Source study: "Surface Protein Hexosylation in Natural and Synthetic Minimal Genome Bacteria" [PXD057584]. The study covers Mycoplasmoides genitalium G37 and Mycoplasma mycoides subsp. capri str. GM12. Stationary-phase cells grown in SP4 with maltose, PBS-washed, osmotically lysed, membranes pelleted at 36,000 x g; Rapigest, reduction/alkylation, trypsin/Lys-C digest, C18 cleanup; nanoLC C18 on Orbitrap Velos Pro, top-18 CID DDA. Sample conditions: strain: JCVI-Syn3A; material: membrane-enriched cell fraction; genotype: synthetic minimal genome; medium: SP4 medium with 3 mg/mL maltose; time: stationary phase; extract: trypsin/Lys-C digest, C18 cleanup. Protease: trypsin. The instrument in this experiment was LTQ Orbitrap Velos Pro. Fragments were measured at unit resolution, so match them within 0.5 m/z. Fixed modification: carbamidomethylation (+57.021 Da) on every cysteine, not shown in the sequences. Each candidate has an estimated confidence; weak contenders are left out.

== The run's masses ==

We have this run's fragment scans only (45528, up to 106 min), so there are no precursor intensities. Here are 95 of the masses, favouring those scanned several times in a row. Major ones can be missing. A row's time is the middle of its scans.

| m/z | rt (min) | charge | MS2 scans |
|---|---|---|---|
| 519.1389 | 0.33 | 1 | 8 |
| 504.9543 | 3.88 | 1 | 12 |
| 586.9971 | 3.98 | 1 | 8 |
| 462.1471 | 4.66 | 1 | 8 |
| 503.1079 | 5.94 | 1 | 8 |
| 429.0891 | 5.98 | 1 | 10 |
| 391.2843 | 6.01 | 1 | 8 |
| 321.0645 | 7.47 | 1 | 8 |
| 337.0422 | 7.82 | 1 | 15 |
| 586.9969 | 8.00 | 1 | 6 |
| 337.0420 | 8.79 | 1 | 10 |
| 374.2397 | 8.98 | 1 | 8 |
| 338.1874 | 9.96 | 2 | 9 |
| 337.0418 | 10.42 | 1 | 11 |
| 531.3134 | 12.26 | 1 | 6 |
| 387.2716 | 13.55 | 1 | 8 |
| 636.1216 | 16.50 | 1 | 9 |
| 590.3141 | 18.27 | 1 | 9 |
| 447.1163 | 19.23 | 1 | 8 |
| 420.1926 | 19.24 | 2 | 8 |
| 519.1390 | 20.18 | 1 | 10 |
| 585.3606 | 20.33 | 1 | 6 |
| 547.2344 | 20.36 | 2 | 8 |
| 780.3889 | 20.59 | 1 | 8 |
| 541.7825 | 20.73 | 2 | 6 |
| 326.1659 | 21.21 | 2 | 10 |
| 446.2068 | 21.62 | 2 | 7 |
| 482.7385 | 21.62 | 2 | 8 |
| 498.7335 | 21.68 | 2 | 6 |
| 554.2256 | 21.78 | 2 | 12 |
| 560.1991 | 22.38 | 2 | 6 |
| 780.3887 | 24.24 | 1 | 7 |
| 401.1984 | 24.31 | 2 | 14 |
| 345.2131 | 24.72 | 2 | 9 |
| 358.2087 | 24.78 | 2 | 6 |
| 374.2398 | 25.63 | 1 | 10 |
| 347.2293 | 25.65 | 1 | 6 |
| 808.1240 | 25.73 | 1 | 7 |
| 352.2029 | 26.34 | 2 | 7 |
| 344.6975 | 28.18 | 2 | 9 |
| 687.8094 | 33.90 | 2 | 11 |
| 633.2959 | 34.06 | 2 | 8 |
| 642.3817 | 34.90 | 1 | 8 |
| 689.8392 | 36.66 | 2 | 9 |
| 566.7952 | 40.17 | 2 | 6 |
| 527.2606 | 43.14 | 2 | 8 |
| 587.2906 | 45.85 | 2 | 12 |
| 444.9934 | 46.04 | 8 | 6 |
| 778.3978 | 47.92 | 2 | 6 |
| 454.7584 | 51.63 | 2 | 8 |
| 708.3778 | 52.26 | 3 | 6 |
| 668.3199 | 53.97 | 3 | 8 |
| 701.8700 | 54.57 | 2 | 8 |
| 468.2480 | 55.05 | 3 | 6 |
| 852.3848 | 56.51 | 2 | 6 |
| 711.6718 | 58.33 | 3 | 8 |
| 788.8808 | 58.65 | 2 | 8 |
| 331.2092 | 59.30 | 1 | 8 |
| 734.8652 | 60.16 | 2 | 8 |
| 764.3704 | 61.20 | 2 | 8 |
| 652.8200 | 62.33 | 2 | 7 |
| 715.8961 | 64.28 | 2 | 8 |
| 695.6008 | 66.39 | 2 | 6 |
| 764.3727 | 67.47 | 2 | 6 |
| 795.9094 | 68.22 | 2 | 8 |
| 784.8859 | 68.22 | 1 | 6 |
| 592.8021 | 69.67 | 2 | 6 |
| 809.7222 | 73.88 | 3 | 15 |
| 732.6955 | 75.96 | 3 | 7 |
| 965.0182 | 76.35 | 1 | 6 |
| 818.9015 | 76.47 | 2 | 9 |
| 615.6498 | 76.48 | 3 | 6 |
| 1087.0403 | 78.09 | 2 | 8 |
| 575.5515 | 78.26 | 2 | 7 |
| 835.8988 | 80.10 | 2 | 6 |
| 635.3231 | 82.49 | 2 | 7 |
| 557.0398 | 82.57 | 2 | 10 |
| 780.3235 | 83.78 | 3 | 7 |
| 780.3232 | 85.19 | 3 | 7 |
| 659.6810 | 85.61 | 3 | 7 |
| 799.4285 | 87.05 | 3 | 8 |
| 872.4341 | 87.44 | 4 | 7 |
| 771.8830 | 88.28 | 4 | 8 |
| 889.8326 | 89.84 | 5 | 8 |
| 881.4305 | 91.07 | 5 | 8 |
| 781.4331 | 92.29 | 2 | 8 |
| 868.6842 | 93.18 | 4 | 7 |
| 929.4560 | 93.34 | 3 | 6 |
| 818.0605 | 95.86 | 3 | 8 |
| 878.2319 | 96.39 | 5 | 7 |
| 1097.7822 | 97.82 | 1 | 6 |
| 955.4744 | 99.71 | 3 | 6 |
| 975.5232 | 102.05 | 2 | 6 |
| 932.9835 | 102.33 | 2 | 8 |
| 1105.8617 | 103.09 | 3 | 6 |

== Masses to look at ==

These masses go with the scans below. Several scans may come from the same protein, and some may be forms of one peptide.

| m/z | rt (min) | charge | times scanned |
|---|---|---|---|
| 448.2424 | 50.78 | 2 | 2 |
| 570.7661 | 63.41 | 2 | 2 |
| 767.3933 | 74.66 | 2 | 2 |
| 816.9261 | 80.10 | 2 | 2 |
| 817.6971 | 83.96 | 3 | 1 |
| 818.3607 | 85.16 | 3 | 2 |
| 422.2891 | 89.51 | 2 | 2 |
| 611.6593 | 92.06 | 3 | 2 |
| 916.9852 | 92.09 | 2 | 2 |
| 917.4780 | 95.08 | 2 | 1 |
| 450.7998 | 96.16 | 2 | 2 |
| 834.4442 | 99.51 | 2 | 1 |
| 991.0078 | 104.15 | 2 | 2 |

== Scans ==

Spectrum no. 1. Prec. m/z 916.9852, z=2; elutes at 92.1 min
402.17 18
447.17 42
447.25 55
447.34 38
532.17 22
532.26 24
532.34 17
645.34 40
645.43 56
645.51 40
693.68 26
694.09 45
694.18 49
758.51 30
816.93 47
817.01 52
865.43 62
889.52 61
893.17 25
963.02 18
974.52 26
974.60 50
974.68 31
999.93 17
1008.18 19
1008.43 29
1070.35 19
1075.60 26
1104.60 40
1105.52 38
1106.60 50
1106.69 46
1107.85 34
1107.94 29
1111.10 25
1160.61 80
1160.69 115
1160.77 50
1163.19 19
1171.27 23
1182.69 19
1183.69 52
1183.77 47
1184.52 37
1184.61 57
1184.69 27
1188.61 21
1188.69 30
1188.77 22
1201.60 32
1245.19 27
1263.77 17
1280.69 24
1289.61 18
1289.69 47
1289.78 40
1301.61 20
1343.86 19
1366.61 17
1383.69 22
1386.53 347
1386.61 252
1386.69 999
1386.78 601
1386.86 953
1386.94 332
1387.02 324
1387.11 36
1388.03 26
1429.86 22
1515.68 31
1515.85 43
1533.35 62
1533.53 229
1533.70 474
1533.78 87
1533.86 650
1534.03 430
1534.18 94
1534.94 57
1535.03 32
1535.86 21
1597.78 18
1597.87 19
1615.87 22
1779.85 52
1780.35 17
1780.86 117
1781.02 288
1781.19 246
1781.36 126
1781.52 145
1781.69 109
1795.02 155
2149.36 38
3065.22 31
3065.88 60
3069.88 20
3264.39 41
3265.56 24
Peptide call: SIVFPEGESEIIQSVAK, 0.90
From: Phosphate acetyltransferase (pta, A0AAE2EHK1, Mycoplasma mycoides)
Fragment annotation:
1386.69,y13+
1533.86,y14+
1160.69,y11+
447.25,b4+
817.01,y15++
974.60,y9+
694.18,y13++
1289.69,y12+
1515.85,y14-H2O+
758.51,y7+
1188.69,b11+
1075.60,b10+
532.26,y5+
1429.86,b13+
1301.61,b12+
1597.87,b15-H2O+

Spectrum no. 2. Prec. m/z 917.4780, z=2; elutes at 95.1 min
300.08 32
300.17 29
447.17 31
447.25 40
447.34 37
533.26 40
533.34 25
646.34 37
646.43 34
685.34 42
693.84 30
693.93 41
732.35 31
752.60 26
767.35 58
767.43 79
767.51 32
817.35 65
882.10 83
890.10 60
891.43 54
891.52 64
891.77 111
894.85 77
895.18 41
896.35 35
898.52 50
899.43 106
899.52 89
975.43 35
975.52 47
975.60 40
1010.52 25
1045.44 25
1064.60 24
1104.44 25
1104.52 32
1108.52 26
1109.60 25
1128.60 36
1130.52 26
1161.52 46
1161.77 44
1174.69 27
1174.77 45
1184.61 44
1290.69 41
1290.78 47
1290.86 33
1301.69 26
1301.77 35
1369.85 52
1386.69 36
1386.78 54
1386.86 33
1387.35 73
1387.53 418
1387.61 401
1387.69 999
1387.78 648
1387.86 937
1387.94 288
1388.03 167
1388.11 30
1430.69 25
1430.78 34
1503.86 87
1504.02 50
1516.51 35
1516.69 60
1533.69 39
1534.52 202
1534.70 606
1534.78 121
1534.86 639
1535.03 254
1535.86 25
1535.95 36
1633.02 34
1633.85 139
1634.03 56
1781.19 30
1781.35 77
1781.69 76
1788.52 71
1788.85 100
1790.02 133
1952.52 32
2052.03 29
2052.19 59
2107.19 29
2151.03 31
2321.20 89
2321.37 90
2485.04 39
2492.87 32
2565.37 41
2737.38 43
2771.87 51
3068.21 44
Against scan 1, the neutral mass is about 0.99 Da heavier. Shared peaks include scan 1's b4+, b12+ and y15++.
Peptide call: SIVFPEGESEIIQ[+0.9840]SVAK, 0.90
From: Phosphate acetyltransferase (pta, A0AAE2EHK1, Mycoplasma mycoides)
Fragment annotation:
1387.69,y13+
1534.86,y14+
1633.85,y15+
817.35,y15++
1516.69,y14-H2O+
1369.85,y13-H2O+
1290.78,y12+
975.52,y9+
1161.52,y11+
533.26,y5+
447.25,b4+
646.34,y6+
1301.77,b12+
1430.78,b13+
1104.52,y10+

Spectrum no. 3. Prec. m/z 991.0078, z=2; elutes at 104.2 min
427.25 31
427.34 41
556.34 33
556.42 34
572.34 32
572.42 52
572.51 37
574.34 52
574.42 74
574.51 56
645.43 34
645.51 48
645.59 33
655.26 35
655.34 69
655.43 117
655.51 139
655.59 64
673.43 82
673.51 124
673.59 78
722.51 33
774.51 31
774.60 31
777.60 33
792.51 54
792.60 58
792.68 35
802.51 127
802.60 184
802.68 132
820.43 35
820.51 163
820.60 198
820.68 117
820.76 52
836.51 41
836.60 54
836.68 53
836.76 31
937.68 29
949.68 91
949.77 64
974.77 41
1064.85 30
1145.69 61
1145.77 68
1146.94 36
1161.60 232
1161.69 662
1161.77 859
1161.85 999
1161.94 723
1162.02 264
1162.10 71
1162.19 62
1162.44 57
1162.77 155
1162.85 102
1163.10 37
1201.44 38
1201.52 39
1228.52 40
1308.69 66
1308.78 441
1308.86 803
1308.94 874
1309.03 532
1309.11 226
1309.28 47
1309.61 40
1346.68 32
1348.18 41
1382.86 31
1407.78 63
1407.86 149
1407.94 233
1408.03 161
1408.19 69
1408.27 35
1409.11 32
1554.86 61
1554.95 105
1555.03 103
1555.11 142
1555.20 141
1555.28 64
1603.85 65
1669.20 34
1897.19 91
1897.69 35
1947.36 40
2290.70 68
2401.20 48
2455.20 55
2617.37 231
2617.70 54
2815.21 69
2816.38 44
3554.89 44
Peptide call: TPDIFVFPDINAGNIGYK, 0.85
From: Phosphate acetyltransferase (pta, A0AAE2EHK1, Mycoplasma mycoides)
Fragment annotation:
1161.85,y11+
1308.94,y12+
1407.94,y13+
820.60,b7+
802.60,b7-H2O+
1555.11,y14+
655.51,b6-H2O+
673.51,b6+
949.68,y9+
574.42,b5+
1145.77,b10+
792.60,a7+
836.60,y8+
645.51,a6+
427.34,b4+
572.51,y11-H2O++
1146.94,b10+ 13C
655.26,y12++
556.42,b5-H2O+
722.51,y7+
1064.85,y10+

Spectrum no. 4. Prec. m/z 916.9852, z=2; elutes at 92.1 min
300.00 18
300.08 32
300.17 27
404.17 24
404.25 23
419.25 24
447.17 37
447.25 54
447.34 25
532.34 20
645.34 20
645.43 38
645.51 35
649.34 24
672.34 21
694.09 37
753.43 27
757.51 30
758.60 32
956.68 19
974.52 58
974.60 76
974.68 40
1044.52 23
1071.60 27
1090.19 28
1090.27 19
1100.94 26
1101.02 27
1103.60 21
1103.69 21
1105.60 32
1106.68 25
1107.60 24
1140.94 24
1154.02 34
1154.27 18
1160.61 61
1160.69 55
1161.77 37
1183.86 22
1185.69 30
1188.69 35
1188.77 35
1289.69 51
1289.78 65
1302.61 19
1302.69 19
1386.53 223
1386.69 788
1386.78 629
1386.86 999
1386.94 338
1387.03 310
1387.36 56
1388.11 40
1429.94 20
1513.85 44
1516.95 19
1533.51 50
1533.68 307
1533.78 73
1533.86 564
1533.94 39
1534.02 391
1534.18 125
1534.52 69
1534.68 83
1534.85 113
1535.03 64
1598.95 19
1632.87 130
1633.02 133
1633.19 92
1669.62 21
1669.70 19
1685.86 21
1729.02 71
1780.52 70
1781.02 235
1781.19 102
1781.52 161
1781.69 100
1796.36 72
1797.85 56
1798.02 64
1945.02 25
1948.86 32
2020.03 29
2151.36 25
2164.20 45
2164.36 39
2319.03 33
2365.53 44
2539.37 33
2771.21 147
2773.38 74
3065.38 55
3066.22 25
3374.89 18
Same precursor as scan 1 and at about the same time. The peaks in common include that scan's b13+, y5+, y7+, y9+, y12+, y13+, y13++ and y14+.
Peptide call: SIVFPEGESEIIQSVAK, 0.90
From: Phosphate acetyltransferase (pta, A0AAE2EHK1, Mycoplasma mycoides)
Fragment annotation:
1386.86,y13+
1533.86,y14+
1633.02,y15+
974.60,y9+
1729.02,y16-NH3+
1289.78,y12+
447.25,b4+
694.09,y13++
1188.69,b11+
758.60,y7+
419.25,a4+
404.17,y4+
1103.60,y10+
532.34,y5+
1429.94,b13+
1598.95,b15-NH3+
956.68,y9-H2O+

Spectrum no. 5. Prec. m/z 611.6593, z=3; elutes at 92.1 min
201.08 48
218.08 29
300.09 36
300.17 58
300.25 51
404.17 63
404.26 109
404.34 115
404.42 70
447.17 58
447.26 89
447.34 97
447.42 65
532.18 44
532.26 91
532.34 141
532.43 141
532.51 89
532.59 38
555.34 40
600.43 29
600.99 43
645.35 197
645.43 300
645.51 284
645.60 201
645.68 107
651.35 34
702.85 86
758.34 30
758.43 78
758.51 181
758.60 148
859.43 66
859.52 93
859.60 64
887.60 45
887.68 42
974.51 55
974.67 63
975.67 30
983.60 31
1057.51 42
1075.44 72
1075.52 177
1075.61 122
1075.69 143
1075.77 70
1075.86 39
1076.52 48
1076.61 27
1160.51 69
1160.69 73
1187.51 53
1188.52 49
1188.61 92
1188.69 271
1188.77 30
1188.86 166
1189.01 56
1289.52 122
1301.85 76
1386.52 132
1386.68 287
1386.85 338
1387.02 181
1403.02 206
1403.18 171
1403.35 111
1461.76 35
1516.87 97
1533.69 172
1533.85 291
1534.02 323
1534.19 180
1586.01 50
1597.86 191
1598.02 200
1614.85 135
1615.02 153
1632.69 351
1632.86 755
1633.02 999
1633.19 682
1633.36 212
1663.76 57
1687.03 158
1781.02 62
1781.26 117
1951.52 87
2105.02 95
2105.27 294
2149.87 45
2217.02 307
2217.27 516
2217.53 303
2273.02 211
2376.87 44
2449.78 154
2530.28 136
The same neutral mass as scan 1, in a different charge state and at about the same time. The peaks in common include that scan's b11+, b12+, y5+, y7+, y9+, y11+, y13+ and y14+.
Peptide call: SIVFPEGESEIIQSVAK, 0.99
From: Phosphate acetyltransferase (pta, A0AAE2EHK1, Mycoplasma mycoides)
Fragment annotation:
1633.02,y15+
1386.85,y13+
1534.02,y14+
1188.69,b11+
1598.02,b15-H2O+
645.35,y6+ or y12++
758.51,y7+
1075.52,b10+
1687.03,b16+
1615.02,y15-H2O+
532.43,y5+
404.34,y4+
1516.87,b14+
447.34,b4+
859.52,b8+
1301.85,b12+
1160.69,y11+
974.67,y9+
887.60,y8+
1057.51,b10-H2O+
651.35,b12++
975.67,y9+ 13C
218.08,y2+

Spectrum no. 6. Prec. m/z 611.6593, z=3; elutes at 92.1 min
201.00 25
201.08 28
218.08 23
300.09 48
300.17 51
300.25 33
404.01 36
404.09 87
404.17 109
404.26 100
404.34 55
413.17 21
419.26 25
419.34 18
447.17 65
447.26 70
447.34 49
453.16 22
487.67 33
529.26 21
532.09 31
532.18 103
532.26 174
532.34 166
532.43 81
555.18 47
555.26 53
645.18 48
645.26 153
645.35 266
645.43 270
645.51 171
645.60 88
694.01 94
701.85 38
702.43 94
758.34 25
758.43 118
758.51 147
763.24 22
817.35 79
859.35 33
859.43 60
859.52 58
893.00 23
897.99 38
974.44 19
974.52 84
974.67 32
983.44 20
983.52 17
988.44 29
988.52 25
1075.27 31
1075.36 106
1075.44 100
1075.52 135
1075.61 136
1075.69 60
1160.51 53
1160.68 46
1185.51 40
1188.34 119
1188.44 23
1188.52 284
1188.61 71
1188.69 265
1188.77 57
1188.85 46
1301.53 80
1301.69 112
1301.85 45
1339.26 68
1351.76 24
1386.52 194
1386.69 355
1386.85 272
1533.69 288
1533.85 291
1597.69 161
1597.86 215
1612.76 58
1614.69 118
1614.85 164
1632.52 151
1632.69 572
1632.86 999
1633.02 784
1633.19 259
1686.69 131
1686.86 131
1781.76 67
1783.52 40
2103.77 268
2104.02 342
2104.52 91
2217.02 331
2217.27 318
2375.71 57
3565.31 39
The same precursor as scan 5 and at about the same time. Shared peaks include that scan's y4+, y5+, y7+, y9+, y11+, y13+, y14+ and y15+.
Peptide call: SIVFPEGESEIIQSVAK, 0.99
From: Phosphate acetyltransferase (pta, A0AAE2EHK1, Mycoplasma mycoides)
Fragment annotation:
1632.86,y15+
1386.69,y13+
1533.85,y14+
1188.52,b11+
1597.86,b15-H2O+
532.26,y5+
1614.85,y15-H2O+
645.26,y6+ or y12++
758.51,y7+
1075.61,b10+
1686.69,b16+
1301.69,b12+
404.17,y4+
694.01,y13++
702.43,a7+
974.52,y9+
817.35,y15++
447.26,b4+
859.43,b8+
1160.51,y11+
487.67,y9++
419.26,a4+
218.08,y2+
529.26,b10-H2O++

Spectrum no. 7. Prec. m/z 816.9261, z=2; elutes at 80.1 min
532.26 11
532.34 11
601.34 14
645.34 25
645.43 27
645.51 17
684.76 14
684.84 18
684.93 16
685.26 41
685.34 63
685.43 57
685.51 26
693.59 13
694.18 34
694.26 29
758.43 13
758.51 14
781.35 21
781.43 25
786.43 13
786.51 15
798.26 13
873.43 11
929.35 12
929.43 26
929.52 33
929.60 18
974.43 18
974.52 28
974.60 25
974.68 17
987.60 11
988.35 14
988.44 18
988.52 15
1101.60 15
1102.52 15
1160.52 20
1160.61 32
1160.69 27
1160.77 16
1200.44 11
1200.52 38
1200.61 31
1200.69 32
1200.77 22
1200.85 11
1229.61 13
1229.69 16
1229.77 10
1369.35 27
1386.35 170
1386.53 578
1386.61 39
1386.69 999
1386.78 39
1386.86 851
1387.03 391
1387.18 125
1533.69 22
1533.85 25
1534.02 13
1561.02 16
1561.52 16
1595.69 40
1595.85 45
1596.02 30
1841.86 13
Against scan 1, the neutral mass is about 200.12 Da lighter. The peaks in common include scan 1's y9+, y11+, y13+, y13++ and y14+.
Peptide call: VFPEGESEIIQSVAK, 0.99
From: Phosphate acetyltransferase (pta, A0AAE2EHK1, Mycoplasma mycoides)
Fragment annotation:
1386.69,y13+
694.18,y13++
1160.61,y11+
974.52,y9+
645.43,y6+
1533.85,y14+

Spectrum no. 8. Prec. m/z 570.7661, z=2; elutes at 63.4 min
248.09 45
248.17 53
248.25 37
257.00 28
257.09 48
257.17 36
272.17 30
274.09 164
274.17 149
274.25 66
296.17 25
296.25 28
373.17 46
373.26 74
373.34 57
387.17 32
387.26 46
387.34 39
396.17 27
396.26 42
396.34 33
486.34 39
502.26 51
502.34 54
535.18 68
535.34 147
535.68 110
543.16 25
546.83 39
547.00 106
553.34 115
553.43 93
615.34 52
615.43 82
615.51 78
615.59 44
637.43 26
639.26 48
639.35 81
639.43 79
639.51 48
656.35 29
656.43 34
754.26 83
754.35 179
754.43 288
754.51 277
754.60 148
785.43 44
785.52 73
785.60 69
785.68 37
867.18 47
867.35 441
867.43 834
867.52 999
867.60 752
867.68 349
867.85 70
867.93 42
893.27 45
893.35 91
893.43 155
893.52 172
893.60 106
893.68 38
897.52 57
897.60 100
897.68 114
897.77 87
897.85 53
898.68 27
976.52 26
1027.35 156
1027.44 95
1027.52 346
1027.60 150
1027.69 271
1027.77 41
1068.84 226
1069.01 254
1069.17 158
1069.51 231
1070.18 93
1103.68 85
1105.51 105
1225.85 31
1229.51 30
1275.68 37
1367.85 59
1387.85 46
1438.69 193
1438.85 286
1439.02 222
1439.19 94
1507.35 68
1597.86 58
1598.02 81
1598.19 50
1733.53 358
Peptide call: ICLDEFDTK, 0.70
From: Phosphate acetyltransferase (pta, A0AAE2EHK1, Mycoplasma mycoides), if the peptide is right
Fragment annotation:
867.52,y7+
1027.52,y8+
754.43,y6+
893.52,b7+
274.09,b2+
639.35,y5+
502.34,b4+
248.17,y2+
387.26,b3+
976.52,b8-H2O+

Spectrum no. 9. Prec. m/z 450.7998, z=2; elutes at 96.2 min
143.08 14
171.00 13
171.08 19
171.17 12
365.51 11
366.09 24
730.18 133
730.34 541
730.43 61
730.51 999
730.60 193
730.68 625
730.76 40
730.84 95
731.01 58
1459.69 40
Peptide call: none found

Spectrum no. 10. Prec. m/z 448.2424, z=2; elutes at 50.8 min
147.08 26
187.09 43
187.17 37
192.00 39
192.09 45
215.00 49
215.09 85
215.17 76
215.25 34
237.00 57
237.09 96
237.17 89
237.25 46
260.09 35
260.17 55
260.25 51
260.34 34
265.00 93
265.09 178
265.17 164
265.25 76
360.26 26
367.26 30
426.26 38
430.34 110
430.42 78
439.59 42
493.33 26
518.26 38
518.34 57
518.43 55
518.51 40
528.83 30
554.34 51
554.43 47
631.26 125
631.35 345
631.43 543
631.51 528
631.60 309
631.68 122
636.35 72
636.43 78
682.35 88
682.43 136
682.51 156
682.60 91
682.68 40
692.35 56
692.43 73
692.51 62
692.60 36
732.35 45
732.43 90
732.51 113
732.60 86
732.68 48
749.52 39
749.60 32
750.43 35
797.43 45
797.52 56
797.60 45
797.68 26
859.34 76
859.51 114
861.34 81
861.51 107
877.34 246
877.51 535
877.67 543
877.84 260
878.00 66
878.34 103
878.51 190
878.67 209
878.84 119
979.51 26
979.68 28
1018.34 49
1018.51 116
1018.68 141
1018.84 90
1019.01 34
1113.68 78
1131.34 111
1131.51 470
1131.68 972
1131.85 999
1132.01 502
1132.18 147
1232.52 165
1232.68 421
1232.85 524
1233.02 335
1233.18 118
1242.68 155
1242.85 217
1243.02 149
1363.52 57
Peptide call: YTLEEIK, 0.45
From: Phosphate acetyltransferase (pta, A0AAE2EHK1, Mycoplasma mycoides), if the peptide is right
Fragment annotation:
631.43,y5+
265.09,b2+
732.51,y6+
237.09,a2+
636.43,b5+
518.34,y4+
260.17,y2+
749.52,b6+
147.08,y1+
360.26,b3-H2O+

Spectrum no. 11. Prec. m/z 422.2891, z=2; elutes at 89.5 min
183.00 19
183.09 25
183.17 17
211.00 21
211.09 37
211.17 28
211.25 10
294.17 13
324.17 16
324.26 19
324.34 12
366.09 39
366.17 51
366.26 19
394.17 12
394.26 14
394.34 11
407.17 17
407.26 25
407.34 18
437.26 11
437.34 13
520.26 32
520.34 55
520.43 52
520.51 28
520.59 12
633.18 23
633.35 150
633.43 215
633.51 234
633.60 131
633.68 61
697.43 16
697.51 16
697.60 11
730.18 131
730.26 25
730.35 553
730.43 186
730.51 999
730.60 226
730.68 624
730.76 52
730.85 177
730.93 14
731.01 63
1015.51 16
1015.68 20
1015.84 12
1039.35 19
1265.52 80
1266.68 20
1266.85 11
Peptide call: LPILLFK, 0.99
From: Phosphate acetyltransferase (pta, A0AAE2EHK1, Mycoplasma mycoides)
Fragment annotation:
730.51,y6+
633.51,y5+
520.34,y4+
366.09,y6++
211.09,b2+
183.09,a2+
407.26,y3+

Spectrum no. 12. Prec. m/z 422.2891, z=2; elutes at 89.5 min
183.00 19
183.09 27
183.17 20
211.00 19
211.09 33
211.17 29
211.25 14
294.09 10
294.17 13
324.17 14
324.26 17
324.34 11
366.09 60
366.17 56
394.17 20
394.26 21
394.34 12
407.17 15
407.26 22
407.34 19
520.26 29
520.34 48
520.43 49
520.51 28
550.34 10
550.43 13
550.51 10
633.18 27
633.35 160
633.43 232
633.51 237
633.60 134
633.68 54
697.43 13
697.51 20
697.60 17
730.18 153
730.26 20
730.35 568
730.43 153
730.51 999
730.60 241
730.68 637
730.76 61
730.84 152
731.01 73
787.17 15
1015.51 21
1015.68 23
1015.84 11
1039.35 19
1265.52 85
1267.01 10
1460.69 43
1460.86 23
The same precursor as scan 11 and at about the same time. Recurring here: scan 11's b2+, y3+, y4+, y5+, y6+ and y6++.
Peptide call: LPILLFK, 0.99
From: Phosphate acetyltransferase (pta, A0AAE2EHK1, Mycoplasma mycoides)
Fragment annotation:
730.51,y6+
633.51,y5+
366.09,y6++
520.43,y4+
211.09,b2+
183.09,a2+
407.26,y3+
697.51,b6+
294.17,y2+
550.43,b5+

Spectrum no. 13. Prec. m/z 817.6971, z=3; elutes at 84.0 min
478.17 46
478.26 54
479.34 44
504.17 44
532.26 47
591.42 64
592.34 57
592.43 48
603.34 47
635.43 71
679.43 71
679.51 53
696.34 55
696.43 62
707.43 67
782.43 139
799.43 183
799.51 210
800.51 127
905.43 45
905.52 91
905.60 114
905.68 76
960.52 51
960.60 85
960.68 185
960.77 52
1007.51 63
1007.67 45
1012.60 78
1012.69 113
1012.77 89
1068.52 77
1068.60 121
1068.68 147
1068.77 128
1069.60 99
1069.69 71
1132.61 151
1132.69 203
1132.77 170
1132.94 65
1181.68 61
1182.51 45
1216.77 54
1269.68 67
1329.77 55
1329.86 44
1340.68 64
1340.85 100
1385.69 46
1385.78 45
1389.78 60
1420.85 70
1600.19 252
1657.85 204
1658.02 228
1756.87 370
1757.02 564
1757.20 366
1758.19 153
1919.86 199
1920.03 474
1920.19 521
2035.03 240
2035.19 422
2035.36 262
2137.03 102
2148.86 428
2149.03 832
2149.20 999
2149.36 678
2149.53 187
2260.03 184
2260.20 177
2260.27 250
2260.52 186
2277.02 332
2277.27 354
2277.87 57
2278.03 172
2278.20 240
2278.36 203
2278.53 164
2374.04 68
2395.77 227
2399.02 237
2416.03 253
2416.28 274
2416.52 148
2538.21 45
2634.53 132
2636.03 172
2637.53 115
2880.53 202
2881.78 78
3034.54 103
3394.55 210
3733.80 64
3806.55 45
Peptide call: SSQNDYVCEGEIQFDAAFDKK, 0.90
From: Phosphate acetyltransferase (pta, A0AAE2EHK1, Mycoplasma mycoides)
Fragment annotation:
2149.20,y18+
1757.02,y15+
1920.19,y16+
2035.19,y17+
2277.27,y19+
2260.27,y19-NH3+
1657.85,b14+ or y14+
960.68,y16++
635.43,b11++
1269.68,b11+
591.42,y5-NH3+
679.51,y6+
532.26,b5+
478.17,b8++

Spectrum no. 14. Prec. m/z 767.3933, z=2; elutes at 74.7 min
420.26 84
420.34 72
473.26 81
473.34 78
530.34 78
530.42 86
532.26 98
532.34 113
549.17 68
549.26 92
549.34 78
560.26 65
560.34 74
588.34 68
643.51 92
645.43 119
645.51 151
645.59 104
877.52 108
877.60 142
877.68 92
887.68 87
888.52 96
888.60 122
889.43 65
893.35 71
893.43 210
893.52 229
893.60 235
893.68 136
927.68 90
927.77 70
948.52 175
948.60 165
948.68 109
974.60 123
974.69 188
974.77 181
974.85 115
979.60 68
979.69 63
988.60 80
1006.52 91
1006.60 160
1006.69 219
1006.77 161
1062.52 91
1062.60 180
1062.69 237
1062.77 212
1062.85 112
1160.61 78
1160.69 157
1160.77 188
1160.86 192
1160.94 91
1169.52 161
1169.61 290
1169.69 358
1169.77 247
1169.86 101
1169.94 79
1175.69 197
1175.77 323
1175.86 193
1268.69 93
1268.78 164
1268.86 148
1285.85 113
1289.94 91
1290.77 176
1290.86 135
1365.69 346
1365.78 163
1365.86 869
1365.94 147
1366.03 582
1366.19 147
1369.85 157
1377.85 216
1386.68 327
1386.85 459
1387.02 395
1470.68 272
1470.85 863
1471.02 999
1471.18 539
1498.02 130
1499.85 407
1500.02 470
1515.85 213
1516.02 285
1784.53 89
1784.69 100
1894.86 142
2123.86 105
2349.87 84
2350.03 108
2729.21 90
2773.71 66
Relative to scan 7, this peptide measures about 99.07 Da lighter. The peaks in common include scan 7's y6+, y9+, y11+ and y13+.
Peptide call: FPEGESEIIQSVAK, 0.60
From: Phosphate acetyltransferase (pta, A0AAE2EHK1, Mycoplasma mycoides), if the peptide is right
Fragment annotation:
1386.85,y13+
1160.86,y11+
974.69,y9+
1369.85,b13-H2O+ or y13-NH3+
645.51,y6+
532.26,y5+ or a5+
1289.94,y12+
887.68,y8+
560.34,b5+

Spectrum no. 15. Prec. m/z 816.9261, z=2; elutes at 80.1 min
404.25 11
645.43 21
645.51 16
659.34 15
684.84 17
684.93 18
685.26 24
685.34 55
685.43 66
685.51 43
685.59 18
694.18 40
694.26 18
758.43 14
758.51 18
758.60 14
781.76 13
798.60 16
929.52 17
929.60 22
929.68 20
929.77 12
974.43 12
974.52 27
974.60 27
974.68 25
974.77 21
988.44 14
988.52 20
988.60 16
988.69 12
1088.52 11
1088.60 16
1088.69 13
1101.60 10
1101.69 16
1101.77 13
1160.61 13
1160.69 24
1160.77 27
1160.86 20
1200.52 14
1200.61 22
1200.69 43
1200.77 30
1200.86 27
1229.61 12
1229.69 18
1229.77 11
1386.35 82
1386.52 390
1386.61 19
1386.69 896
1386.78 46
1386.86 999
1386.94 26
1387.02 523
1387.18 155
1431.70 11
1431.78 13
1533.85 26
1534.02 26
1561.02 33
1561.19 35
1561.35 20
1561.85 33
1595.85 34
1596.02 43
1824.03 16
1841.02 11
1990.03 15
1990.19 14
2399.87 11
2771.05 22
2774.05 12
Same precursor as scan 7 and at about the same time. Shared peaks include that scan's y6+, y9+, y11+, y13+, y13++ and y14+.
Peptide call: VFPEGESEIIQSVAK, 0.99
From: Phosphate acetyltransferase (pta, A0AAE2EHK1, Mycoplasma mycoides)
Fragment annotation:
1386.86,y13+
694.18,y13++
974.52,y9+
1160.77,y11+
1533.85,y14+
645.43,y6+
988.52,b9+
1229.69,b11+
1101.69,b10+

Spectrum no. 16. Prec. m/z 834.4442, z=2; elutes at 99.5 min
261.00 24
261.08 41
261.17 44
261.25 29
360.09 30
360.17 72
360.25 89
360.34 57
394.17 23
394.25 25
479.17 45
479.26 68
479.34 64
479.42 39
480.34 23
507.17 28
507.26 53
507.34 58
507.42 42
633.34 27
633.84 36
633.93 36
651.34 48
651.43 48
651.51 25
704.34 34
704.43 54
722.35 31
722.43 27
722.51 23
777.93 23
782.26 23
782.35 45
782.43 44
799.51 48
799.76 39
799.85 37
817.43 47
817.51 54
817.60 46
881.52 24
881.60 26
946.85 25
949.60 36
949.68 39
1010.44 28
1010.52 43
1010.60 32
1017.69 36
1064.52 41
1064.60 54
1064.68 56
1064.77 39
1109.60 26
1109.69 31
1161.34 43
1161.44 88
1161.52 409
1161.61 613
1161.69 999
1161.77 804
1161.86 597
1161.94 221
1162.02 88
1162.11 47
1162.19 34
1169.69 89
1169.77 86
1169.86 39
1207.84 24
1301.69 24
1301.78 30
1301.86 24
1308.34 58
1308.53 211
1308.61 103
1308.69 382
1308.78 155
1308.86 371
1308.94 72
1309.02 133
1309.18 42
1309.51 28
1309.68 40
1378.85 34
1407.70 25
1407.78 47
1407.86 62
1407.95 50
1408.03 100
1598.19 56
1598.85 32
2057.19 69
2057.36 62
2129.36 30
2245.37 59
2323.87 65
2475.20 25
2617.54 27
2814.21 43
Against scan 3, this peptide measures about 313.13 Da lighter. The peaks in common include that scan's y7+, y9+, y10+, y11+, y12+ and y13+. Shifted by that mass: scan 3's b5+ to 261.17 (b2+ here), b6+ to 360.25 (b3+ here), b7+ to 507.34 (b4+ here).
Peptide call: IFVFPDINAGNIGYK, 0.90
From: Phosphate acetyltransferase (pta, A0AAE2EHK1, Mycoplasma mycoides)
Fragment annotation:
1161.69,y11+
1308.69,y12+
1408.03,y13+
360.25,b3+
479.34,a4+
507.34,b4+
1064.68,y10+
651.43,y6+
261.17,b2+
949.68,y9+
1017.69,b9+
722.35,y7+
1301.78,b12+
633.34,y6-H2O+
777.93,y14++

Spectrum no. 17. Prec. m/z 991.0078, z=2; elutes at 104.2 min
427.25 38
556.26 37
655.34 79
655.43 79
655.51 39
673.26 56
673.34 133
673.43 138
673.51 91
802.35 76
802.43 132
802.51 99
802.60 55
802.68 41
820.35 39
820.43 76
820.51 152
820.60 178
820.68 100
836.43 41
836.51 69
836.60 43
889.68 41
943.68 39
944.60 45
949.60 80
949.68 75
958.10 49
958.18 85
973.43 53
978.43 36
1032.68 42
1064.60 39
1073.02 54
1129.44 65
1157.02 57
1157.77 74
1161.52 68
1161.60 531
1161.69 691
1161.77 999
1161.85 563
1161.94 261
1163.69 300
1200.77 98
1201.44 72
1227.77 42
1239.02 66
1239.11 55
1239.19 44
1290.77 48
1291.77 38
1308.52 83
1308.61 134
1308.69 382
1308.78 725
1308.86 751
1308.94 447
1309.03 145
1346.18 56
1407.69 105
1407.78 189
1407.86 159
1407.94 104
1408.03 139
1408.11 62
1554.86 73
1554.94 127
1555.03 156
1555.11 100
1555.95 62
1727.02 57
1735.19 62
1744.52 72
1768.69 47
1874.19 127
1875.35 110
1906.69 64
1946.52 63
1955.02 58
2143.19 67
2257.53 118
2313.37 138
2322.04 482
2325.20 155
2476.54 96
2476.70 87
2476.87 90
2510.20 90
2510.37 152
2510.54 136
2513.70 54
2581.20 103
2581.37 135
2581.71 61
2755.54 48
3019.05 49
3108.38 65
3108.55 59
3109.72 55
The same precursor as scan 3 and at about the same time. Recurring here: scan 3's b7+, y8+, y9+, y10+, y11+, y12+, y13+ and y14+.
Peptide call: TPDIFVFPDINAGNIGYK, 0.90
From: Phosphate acetyltransferase (pta, A0AAE2EHK1, Mycoplasma mycoides)
Fragment annotation:
1161.77,y11+
1308.86,y12+
1407.78,y13+
820.60,b7+
1555.03,y14+
673.43,b6+
802.43,b7-H2O+
949.60,y9+
655.43,b6-H2O+
836.51,y8+
1290.77,y12-H2O+
1032.68,b9+
889.68,a8+
1064.60,y10+
427.25,b4+
556.26,b5-H2O+

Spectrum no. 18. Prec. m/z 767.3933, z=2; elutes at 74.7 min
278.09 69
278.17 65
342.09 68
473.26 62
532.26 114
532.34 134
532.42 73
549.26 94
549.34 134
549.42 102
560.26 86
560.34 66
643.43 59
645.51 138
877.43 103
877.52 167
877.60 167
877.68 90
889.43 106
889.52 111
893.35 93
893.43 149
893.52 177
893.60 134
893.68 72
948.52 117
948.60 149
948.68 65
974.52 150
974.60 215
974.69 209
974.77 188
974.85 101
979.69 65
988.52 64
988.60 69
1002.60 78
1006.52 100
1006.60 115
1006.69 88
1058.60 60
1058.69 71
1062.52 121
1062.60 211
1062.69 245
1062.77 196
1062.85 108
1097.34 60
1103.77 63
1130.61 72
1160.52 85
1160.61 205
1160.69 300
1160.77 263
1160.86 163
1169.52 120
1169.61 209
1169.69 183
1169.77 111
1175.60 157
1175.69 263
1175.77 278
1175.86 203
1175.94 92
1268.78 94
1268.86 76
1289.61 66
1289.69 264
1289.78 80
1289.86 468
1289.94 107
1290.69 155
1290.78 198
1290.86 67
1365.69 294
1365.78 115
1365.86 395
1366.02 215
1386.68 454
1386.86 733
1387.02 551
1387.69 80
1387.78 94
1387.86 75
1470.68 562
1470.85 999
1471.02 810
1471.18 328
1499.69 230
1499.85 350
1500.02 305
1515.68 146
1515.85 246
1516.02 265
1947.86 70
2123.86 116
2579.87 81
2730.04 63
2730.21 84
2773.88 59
Compared with scan 7, this peptide measures about 99.07 Da lighter. Shared peaks include scan 7's y6+, y9+, y11+ and y13+.
Peptide call: FPEGESEIIQSVAK, 0.90
From: Phosphate acetyltransferase (pta, A0AAE2EHK1, Mycoplasma mycoides)
Fragment annotation:
1386.86,y13+
1289.86,y12+
1160.69,y11+
974.60,y9+
645.51,y6+
532.26,y5+ or a5+
889.52,b8+
560.26,b5+
1002.60,b9+
1130.61,b10+
1103.77,y10+

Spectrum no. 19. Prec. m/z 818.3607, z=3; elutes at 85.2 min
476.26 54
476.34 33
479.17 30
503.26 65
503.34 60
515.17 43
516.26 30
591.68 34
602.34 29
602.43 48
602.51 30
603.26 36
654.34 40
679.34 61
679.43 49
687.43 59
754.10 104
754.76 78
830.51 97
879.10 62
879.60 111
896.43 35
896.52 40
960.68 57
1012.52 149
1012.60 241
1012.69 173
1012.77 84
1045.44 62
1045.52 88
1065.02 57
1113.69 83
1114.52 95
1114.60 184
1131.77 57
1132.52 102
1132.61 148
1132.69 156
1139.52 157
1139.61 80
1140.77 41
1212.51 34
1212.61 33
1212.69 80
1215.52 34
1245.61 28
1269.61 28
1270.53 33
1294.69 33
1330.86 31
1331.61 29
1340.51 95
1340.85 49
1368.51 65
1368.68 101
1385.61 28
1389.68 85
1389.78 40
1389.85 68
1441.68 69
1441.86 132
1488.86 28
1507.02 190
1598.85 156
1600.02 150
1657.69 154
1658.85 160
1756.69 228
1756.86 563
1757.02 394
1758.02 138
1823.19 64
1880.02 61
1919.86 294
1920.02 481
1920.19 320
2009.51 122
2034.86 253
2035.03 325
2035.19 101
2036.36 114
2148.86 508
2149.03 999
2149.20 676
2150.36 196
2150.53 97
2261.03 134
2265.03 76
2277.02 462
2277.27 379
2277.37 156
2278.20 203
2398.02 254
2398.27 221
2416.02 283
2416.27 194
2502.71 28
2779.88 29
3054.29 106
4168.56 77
Peptide call: SSQN[+0.9840]DYVCEGEIQFDAAFDKK picked at isotope +1, 0.70; else SSQ[+0.9840]NDYVCEGEIQFDAAFDKK picked at isotope +1, 0.20
From: Phosphate acetyltransferase (pta, A0AAE2EHK1, Mycoplasma mycoides)
Fragment annotation (best match):
1756.86,y15+
1920.02,y16+
2035.03,y17+
1139.52,y19++
1657.69,y14+
2261.03,y19-NH3+
1368.68,y12+
960.68,y16++
515.17,b5-H2O+
1294.69,y11-NH3+
1270.53,b11+

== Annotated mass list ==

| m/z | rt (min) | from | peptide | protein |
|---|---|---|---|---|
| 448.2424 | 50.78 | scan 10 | YTLEEIK (only a guess) | pta, if the peptide is right |
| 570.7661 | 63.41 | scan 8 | ICLDEFDTK (uncertain) | pta, if the peptide is right |
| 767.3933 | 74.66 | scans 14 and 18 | FPEGESEIIQSVAK | pta |
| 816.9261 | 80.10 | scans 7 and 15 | VFPEGESEIIQSVAK | pta |
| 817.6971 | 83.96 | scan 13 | SSQNDYVCEGEIQFDAAFDKK | pta |
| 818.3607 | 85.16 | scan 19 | SSQN[+0.9840]DYVCEGEIQFDAAFDKK picked at isotope +1 (uncertain) | pta |
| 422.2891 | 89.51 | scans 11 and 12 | LPILLFK | pta |
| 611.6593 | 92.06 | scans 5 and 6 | SIVFPEGESEIIQSVAK | pta |
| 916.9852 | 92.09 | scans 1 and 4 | SIVFPEGESEIIQSVAK | pta |
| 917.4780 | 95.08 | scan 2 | SIVFPEGESEIIQ[+0.9840]SVAK | pta |
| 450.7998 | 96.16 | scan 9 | unknown | - |
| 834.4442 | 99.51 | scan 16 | IFVFPDINAGNIGYK | pta |
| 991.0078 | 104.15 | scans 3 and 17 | TPDIFVFPDINAGNIGYK | pta |

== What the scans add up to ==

- Scans 1, 2, 3, 4, 5, 6, 7, 11, 12, 13, 15, 16, 17, 18 and 19: 7 peptides of Phosphate acetyltransferase (pta, A0AAE2EHK1, Mycoplasma mycoides). These scans cover residues 19-35, 44-50, 224-244 and 259-276 of its 322 residues. Scans 8, 10 and 14 may belong here too.